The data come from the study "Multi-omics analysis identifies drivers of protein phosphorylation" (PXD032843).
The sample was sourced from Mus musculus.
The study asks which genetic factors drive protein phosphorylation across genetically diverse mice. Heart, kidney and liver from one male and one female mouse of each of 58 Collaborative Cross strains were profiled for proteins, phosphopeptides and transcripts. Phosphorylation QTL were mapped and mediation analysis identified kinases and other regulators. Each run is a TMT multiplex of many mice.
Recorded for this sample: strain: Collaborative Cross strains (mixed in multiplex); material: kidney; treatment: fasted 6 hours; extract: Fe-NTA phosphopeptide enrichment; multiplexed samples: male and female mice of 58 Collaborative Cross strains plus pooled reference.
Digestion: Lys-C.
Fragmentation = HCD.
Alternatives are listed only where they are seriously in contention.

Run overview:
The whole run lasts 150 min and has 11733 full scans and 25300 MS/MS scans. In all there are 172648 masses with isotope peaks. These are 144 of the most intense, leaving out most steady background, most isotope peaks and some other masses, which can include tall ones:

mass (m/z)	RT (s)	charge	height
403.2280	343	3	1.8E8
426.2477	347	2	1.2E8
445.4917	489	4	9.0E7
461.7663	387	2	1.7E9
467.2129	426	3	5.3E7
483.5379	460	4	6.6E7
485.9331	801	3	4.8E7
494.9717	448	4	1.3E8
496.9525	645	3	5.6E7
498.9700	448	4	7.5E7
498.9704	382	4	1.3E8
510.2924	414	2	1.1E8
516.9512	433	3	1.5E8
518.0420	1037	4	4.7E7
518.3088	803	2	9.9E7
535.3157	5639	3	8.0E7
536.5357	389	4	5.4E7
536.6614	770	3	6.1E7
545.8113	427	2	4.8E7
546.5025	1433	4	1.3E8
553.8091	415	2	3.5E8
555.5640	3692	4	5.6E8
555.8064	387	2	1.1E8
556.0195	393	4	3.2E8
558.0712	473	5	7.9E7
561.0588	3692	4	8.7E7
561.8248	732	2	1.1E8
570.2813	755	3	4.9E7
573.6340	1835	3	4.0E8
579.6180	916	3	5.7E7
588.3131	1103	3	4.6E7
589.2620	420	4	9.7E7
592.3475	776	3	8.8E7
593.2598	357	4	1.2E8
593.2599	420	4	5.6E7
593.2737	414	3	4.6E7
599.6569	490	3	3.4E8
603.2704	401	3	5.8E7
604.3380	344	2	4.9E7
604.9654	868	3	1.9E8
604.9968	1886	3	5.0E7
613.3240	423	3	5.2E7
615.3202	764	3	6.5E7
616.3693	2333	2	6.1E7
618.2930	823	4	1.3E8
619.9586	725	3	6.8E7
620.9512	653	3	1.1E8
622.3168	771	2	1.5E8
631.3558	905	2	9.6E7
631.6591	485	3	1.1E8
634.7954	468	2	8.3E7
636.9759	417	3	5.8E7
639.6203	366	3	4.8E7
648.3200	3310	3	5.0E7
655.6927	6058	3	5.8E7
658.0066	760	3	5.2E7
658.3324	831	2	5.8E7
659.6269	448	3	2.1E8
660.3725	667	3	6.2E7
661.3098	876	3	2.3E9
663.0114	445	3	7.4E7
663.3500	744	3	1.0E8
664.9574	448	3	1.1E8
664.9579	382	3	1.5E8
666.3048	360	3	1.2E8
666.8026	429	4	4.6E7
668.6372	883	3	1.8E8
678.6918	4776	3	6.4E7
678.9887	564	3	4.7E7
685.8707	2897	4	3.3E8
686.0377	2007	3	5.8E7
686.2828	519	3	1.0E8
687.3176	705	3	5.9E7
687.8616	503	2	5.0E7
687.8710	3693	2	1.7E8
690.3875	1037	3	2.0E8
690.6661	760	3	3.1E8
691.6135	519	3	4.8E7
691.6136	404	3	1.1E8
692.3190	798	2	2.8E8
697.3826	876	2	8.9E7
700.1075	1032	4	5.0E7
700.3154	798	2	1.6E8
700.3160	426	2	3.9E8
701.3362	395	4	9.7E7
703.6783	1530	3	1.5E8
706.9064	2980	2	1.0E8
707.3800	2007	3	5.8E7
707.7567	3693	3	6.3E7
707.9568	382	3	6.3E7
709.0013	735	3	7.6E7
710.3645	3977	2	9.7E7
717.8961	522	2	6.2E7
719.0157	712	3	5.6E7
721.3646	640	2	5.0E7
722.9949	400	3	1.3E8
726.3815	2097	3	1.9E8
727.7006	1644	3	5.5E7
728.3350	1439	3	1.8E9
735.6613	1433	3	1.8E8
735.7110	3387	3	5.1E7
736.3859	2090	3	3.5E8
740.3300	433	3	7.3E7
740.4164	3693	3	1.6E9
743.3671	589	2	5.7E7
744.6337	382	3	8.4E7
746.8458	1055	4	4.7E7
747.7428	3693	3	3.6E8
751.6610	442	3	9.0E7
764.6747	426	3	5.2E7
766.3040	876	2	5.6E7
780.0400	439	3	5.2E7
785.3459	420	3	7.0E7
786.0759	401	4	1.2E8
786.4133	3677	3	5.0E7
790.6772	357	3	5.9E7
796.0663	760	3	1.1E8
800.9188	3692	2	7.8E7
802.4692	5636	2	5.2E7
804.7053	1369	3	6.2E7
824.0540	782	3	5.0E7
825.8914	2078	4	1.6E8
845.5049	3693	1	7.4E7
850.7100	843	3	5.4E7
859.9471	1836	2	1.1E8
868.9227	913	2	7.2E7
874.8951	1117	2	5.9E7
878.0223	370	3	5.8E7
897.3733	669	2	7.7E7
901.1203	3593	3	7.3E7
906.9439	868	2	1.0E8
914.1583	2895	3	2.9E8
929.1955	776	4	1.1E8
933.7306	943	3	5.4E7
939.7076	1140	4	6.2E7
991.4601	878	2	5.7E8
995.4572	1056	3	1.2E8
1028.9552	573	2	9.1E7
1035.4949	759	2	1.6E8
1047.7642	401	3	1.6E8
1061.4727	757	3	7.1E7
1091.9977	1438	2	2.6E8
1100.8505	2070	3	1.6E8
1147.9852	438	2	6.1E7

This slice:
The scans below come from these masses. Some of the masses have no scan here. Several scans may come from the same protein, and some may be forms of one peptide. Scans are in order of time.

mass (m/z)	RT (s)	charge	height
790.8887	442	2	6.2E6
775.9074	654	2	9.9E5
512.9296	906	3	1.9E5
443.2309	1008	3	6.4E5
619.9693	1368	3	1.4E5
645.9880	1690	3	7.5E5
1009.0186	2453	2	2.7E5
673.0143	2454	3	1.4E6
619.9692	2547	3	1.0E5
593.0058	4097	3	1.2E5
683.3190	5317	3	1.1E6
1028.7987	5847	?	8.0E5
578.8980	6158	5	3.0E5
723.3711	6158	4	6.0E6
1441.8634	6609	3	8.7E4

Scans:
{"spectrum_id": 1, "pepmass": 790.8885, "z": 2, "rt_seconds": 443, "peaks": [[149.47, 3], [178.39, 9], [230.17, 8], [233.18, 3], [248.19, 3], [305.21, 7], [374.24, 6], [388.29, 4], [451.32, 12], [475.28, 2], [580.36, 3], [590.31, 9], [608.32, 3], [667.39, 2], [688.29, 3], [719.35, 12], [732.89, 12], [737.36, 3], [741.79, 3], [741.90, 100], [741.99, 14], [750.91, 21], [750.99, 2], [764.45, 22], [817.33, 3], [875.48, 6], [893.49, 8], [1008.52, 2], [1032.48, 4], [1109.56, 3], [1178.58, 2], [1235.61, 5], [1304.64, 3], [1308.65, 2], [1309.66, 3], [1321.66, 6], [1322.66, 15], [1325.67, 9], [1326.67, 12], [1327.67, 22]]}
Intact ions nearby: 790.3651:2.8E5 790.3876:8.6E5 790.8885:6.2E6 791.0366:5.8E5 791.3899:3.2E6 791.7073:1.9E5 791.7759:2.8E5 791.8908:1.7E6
Best hit: (tmtpro)-S(ph)TDEPSEK(tmtpro)
Probability correct: 0.98
Could also be: nothing close
Source protein: Fructose-1,6-bisphosphatase 1 (Fbp1, Q9QXD6)
Ion assignments:
ion	m/z
prec-H3PO4²⁺	741.90
y4	764.45
y1	451.32
b4-H3PO4	719.35
b3-H3PO4	590.31
y5	893.49
cleaved tag	305.21
y5-H2O	875.48
b7-H3PO4	1032.48
b4	817.33
y7	1109.56
y2	580.36
b3	688.29
y3	667.39
y6	1008.52
b2-H3PO4	475.28

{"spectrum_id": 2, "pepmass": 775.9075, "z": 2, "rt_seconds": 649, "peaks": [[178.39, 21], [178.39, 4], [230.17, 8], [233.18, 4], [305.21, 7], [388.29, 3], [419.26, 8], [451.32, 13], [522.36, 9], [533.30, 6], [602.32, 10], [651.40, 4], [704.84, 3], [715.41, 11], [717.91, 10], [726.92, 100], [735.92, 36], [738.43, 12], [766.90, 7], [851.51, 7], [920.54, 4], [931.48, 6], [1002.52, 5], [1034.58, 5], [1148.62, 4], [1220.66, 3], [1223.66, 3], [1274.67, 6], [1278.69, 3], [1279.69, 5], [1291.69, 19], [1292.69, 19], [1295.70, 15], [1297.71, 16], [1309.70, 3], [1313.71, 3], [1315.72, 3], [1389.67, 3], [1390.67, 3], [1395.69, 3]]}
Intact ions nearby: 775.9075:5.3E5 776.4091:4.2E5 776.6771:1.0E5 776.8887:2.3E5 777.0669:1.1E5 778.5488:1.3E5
Best hit: (tmtpro)-NNS(ph)ISEAK(tmtpro)
Probability correct: 0.99
Could also be: nothing close
Source protein: 1-phosphatidylinositol 4,5-bisphosphate phosphodiesterase beta-3 (Plcb3, P51432)
Ion assignments:
ion	m/z
prec-H3PO4²⁺	726.92
y1	451.32
y4	738.43
b4-H3PO4	715.41
b3-H3PO4	602.32
y2	522.36
b1	419.26
y5	851.51
prec-H2O²⁺	766.90
cleaved tag	305.21
b2	533.30
b6-H3PO4	931.48
b7-H3PO4	1002.52
y7-H3PO4	1034.58
y6-H3PO4	920.54
y3	651.40

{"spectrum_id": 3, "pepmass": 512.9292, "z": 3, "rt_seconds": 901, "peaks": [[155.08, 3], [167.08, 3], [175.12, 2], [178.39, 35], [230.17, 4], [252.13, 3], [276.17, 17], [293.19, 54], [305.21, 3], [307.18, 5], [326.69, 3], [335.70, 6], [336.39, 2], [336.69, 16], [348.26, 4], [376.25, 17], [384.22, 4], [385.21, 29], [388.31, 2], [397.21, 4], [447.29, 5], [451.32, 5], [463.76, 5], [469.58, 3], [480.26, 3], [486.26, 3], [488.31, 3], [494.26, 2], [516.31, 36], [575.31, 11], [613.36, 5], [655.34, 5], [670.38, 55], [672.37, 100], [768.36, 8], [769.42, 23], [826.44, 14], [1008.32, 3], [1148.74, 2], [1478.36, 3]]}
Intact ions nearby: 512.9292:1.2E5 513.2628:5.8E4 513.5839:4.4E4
Best hit: (tmtpro)-AAS(ph)PGPPGLETR
Probability correct: 0.99
Could also be: nothing close
Source protein: Centrosome-associated protein 350 (Cep350, E9Q309)
Ion assignments:
ion	m/z
y6	672.37
b5-H3PO4	670.38
b3-H3PO4	516.31
y7²⁺	385.21
y7	769.42
b1	376.25
y2	276.17
y6²⁺	336.69
y8	826.44
y5	575.31
b5	768.36
b4-H3PO4	613.36
y6-NH3	655.34
b2	447.29
a1	348.26
internal-PGLE	397.21
cleaved tag	305.21
internal-PG	155.08
internal-PGP	252.13
y1	175.12
internal-PPGLE	494.26

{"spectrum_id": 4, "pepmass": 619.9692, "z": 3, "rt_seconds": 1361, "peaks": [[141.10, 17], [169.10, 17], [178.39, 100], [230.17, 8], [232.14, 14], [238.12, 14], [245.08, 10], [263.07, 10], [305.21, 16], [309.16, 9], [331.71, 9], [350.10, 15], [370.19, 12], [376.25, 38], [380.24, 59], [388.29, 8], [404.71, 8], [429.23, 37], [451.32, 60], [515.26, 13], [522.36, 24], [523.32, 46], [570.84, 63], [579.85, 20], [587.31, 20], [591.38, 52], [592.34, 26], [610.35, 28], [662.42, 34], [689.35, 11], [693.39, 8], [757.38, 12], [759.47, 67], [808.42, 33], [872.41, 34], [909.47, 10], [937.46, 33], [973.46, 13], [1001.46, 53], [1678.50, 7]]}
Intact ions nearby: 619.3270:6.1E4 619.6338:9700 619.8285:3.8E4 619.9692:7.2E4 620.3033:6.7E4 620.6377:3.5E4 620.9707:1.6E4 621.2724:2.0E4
Best hit: (tmtpro)-AFSM(ox)DEPAS(ph)AK(tmtpro)
Probability correct: 0.99
Could also be: nothing close
Source protein: G protein-coupled receptor, family C, group 5, member C (Gprc5c, I7HPW4)
Ion assignments:
ion	m/z
y5-H3PO4	759.47
y1	451.32
y5-H3PO4²⁺	380.24
b6	1001.46
y3-H3PO4	591.38
b2	523.32
b1	376.25
y5²⁺	429.23
b5	872.41
y4-H3PO4	662.42
b5-CH4SO	808.42
b6-CH4SO	937.46
b3	610.35
b3-H2O	592.34
y2	522.36
prec-H3PO4³⁺	587.31
internal-PA	169.10
internal-PA-CO	141.10
cleaved tag	305.21
internal-SM(ox)D	350.10
a6	973.46
b4	757.38
y3	689.35
internal-DE	245.08
internal-M(ox)D	263.07
y4-H3PO4²⁺	331.71
b4-CH4SO	693.39

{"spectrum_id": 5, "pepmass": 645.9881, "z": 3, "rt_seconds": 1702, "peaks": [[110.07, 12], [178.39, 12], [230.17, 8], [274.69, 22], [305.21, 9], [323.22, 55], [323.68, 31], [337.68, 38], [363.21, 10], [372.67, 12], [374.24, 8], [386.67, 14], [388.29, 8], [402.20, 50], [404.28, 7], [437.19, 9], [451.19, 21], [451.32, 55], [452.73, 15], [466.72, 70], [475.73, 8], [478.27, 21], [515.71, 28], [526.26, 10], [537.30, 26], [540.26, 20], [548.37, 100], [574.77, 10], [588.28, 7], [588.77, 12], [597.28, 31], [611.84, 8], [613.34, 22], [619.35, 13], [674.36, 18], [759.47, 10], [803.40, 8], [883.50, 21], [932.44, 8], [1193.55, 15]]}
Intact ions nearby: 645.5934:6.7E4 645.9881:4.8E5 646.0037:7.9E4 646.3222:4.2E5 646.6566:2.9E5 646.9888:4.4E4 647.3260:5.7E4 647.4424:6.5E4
Best hit: (tmtpro)-S(ph)YHEEFNPPK(tmtpro)
Probability correct: 0.99
Could also be: nothing close
Source protein: Adenylate kinase 2, mitochondrial (Ak2, Q9WTP6)
Ion assignments:
ion	m/z
y2	548.37
b5-H3PO4²⁺	466.72
y3²⁺	323.22
y1	451.32
b4-H3PO4²⁺	402.20
b3-H3PO4²⁺	337.68
b7-H3PO4²⁺	597.28
b5²⁺	515.71
b2-H3PO4	537.30
y2²⁺	274.69
b4²⁺	451.19
b6-H3PO4²⁺	540.26
b3-H3PO4	674.36
b7-H3PO4	1193.55
b3²⁺	386.67
imm H	110.07
y4	759.47
cleaved tag	305.21
b5-H3PO4	932.44
b4-H3PO4	803.40

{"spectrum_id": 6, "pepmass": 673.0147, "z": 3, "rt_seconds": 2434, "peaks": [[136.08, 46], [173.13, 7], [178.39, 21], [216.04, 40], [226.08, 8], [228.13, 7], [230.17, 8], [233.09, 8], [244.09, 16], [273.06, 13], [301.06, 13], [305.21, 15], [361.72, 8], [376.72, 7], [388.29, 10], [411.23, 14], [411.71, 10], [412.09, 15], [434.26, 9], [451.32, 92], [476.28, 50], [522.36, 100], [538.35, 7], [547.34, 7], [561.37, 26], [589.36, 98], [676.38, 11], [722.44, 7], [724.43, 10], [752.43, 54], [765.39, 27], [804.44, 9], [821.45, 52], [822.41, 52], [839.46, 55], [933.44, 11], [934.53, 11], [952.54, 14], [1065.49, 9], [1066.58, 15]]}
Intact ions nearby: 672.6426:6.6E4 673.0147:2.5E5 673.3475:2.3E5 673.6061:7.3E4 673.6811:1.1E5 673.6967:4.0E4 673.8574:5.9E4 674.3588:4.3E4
Best hit: (tmtpro)-GNIYSLNEGY(ph)AK(tmtpro)
Probability correct: 0.99
Could also be: nothing close
Source protein: Fructose-1,6-bisphosphatase 1 (Fbp1, Q9QXD6)
Ion assignments:
ion	m/z
y2	522.36
b3	589.36
y1	451.32
b5	839.46
b4	752.43
y4	822.41
b5-H2O	821.45
b2	476.28
imm Y	136.08
imm Y(ph)	216.04
y3	765.39
a3	561.37
internal-NE	244.09
cleaved tag	305.21
b7	1066.58
b6	952.54
internal-GY(ph)	301.06
internal-GY(ph)-CO	273.06
b6-H2O	934.53
y5-H2O	933.44
a4	724.43
y4²⁺	411.71
y6	1065.49
internal-NE-H2O	226.08
internal-NI	228.13

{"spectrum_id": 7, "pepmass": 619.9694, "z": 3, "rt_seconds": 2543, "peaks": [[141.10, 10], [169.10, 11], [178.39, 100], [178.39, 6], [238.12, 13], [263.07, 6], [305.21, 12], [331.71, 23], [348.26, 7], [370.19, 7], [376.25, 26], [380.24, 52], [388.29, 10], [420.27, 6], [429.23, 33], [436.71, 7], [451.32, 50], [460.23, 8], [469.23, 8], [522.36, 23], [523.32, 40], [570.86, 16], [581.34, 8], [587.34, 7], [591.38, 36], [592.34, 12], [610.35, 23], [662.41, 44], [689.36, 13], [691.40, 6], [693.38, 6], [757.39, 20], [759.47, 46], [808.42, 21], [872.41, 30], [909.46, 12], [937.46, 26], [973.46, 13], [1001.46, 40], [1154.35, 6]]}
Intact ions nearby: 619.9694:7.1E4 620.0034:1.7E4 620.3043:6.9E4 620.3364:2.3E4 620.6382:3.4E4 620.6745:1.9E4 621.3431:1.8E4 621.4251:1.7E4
The same precursor as scan 4, but 20 min later. The peaks in common include that scan's b3, b4, b5, b6, y1, y2, y3 and y5²⁺.
Best hit: (tmtpro)-AFSM(ox)DEPAS(ph)AK(tmtpro)
Probability correct: 0.99
Could also be: nothing close
Source protein: G protein-coupled receptor, family C, group 5, member C (Gprc5c, I7HPW4)
Ion assignments:
ion	m/z
y5-H3PO4²⁺	380.24
y1	451.32
y5-H3PO4	759.47
y4-H3PO4	662.41
b2	523.32
b6	1001.46
y3-H3PO4	591.38
y5²⁺	429.23
b5	872.41
b1	376.25
b6-CH4SO	937.46
y2	522.36
b3	610.35
y4-H3PO4²⁺	331.71
b5-CH4SO	808.42
b4	757.39
a6	973.46
y3	689.36
b3-H2O	592.34
cleaved tag	305.21
internal-PA	169.10
internal-PA-CO	141.10
a1	348.26
b4-CH4SO	693.38
internal-M(ox)D	263.07

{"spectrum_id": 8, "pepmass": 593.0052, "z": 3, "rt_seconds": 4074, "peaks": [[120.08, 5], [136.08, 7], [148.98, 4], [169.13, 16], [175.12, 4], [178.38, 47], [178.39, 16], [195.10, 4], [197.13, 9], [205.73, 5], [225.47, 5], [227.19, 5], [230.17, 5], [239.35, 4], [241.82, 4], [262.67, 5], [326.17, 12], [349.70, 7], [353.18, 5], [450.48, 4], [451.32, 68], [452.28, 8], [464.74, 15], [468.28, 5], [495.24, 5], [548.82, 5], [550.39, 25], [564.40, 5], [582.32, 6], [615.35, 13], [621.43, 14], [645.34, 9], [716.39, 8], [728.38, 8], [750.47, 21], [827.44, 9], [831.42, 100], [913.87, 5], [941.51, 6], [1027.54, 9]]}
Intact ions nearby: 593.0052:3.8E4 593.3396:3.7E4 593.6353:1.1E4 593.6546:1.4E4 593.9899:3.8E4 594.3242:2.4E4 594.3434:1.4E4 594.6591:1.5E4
Best hit: (tmtpro)-FYTDPVEAVK(tmtpro)
Probability correct: 0.98
Could also be: nothing close
Source protein: Succinyl-CoA:3-ketoacid coenzyme A transferase 1, mitochondrial (Oxct1, Q9D0K2)
Ion assignments:
ion	m/z
b4	831.42
y1	451.32
y2	550.39
y4	750.47
internal-PV-CO	169.13
y3	621.43
b2	615.35
internal-PVE	326.17
internal-PV	197.13
b6	1027.54
b1	452.28
b3	716.39
imm Y	136.08
imm F	120.08

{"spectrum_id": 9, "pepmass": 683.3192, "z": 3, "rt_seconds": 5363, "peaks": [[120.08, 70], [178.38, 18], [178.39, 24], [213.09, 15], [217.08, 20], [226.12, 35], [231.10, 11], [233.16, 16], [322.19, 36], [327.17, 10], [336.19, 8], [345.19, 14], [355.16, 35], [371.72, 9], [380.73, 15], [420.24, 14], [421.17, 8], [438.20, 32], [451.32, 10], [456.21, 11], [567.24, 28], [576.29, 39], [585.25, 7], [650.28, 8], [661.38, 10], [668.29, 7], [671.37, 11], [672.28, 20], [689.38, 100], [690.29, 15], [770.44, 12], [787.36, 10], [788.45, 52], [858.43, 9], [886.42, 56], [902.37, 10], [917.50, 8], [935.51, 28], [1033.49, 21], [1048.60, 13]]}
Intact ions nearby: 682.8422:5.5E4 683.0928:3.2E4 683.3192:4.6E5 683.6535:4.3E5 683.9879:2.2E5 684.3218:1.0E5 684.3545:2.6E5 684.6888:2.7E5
Best hit: (tmtpro)-DSS(ph)LVFLPDPQETES
Probability correct: 0.55
Could also be: (tmtpro)-DS(ph)SLVFLPDPQETES (0.45)
These differ only in where the modification sits.
Source protein: Organic solute transporter subunit beta (Slc51b, Q80WK2)
Ion assignments for the leading candidate:
ion	m/z
b4-H3PO4	689.38
imm F	120.08
b5	886.42
b5-H3PO4	788.45
b3-H3PO4	576.29
internal-PQ	226.12
internal-PQE	355.16
internal-PDPQ	438.20
b6-H3PO4	935.51
internal-PDPQE	567.24
b6	1033.49
y2-H2O	217.08
y6-H2O	672.28
y6	690.29
internal-PD	213.09
b1	420.24
b7-H3PO4	1048.60
internal-PQET	456.21
internal-ET	231.10
y8	902.37
b4	787.36
a5	858.43
internal-PQETE	585.25
internal-PDPQET	668.29

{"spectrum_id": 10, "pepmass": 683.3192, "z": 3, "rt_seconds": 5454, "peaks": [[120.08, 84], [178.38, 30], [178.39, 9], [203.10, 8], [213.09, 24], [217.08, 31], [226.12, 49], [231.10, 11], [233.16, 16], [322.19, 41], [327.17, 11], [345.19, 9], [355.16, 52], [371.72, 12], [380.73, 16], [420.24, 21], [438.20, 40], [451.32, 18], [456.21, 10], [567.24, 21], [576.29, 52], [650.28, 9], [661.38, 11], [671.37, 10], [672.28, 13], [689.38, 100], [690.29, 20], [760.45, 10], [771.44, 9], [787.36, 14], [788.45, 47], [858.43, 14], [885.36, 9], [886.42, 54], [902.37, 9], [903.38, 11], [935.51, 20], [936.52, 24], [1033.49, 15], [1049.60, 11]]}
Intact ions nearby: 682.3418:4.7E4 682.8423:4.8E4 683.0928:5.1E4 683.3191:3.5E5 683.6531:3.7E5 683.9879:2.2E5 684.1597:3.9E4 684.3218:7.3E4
Best hit: (tmtpro)-DSS(ph)LVFLPDPQETES
Probability correct: 0.55
Could also be: (tmtpro)-DS(ph)SLVFLPDPQETES (0.45)
These differ only in where the modification sits.
Source protein: Organic solute transporter subunit beta (Slc51b, Q80WK2)
Ion assignments for the leading candidate:
ion	m/z
b4-H3PO4	689.38
imm F	120.08
b5	886.42
internal-PQE	355.16
b3-H3PO4	576.29
internal-PQ	226.12
b5-H3PO4	788.45
internal-PDPQ	438.20
y2-H2O	217.08
internal-PD	213.09
b1	420.24
internal-PDPQE	567.24
y6	690.29
b6-H3PO4	935.51
b6	1033.49
b4	787.36
a5	858.43
y6-H2O	672.28
internal-ET	231.10
internal-PQET	456.21
y8	902.37
internal-ET-CO	203.10

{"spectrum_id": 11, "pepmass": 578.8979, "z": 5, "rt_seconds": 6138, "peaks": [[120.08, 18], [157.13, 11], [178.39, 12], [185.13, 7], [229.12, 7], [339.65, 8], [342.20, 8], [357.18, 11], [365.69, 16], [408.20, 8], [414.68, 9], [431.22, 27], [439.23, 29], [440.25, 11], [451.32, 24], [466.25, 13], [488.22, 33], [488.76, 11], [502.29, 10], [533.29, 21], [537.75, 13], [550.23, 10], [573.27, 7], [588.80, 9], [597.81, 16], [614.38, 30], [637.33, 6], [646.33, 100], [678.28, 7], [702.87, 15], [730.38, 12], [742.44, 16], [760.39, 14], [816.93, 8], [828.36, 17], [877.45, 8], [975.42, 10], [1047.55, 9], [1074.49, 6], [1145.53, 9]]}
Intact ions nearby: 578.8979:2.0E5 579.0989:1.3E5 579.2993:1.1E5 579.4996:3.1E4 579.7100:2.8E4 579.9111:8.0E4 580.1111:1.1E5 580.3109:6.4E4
Best hit: (tmtpro)-S(ph)QNNFVAILDLPEGEHQYK(tmtpro)
Probability correct: 0.99
Could also be: nothing close
Source protein: 5'-AMP-activated protein kinase subunit beta-1 (Prkab1, Q9R078)
Ion assignments:
ion	m/z
y8²⁺	646.33
y2	614.38
y8³⁺	431.22
y1	451.32
y6²⁺	533.29
imm F	120.08
b4	828.36
y3	742.44
y7²⁺	597.81
y9²⁺	702.87
y10²⁺	760.39
b4-H3PO4	730.38
y4²⁺	440.25
internal-AI-CO	157.13
internal-PEGEH	550.23
b2-H3PO4	502.29
b5	975.42
b7-H3PO4	1047.55
b7	1145.53
y7-H2O²⁺	588.80
b5-H3PO4	877.45
internal-ILD	342.20
y11²⁺	816.93
internal-PEGEHQ	678.28
internal-LD	229.12
internal-AI	185.13
b6	1074.49
y8-H2O²⁺	637.33

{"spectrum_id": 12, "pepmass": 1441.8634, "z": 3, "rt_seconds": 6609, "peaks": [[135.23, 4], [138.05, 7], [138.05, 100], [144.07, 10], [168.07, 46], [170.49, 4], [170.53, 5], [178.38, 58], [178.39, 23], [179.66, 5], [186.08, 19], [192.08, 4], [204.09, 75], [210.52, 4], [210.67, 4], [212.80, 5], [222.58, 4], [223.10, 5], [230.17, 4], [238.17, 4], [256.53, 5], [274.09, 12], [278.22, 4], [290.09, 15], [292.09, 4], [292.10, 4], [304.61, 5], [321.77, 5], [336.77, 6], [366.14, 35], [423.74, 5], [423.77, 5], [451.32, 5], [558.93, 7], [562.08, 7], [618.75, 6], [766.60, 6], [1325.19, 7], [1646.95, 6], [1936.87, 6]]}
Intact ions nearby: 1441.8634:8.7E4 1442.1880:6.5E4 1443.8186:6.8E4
Best hit: none found

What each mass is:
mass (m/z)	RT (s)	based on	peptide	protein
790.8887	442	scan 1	(tmtpro)-S(ph)TDEPSEK(tmtpro)	Fbp1
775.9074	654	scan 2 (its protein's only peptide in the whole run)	(tmtpro)-NNS(ph)ISEAK(tmtpro)	Plcb3 (rests on one peptide)
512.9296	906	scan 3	(tmtpro)-AAS(ph)PGPPGLETR	Cep350
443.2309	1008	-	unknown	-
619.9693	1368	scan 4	(tmtpro)-AFSM(ox)DEPAS(ph)AK(tmtpro)	Gprc5c
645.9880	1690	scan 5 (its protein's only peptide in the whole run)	(tmtpro)-S(ph)YHEEFNPPK(tmtpro)	Ak2 (rests on one peptide)
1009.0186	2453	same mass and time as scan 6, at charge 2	(tmtpro)-GNIYSLNEGY(ph)AK(tmtpro)	Fbp1
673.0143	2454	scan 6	(tmtpro)-GNIYSLNEGY(ph)AK(tmtpro)	Fbp1
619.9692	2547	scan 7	(tmtpro)-AFSM(ox)DEPAS(ph)AK(tmtpro)	Gprc5c
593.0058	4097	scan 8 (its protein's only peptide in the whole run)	(tmtpro)-FYTDPVEAVK(tmtpro)	Oxct1 (rests on one peptide)
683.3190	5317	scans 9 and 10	(tmtpro)-DSS(ph)LVFLPDPQETES (site uncertain)	Slc51b
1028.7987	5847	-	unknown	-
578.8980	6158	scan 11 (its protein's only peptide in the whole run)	(tmtpro)-S(ph)QNNFVAILDLPEGEHQYK(tmtpro)	Prkab1 (rests on one peptide)
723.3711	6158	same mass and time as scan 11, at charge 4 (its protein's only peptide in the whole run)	(tmtpro)-S(ph)QNNFVAILDLPEGEHQYK(tmtpro)	Prkab1 (rests on one peptide)
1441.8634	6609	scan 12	unknown	-

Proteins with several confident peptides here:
- Scans 1 and 6: 2 peptides of Fructose-1,6-bisphosphatase 1 (Fbp1, Q9QXD6). These scans cover residues 144-151 and 207-218 of its 338 residues.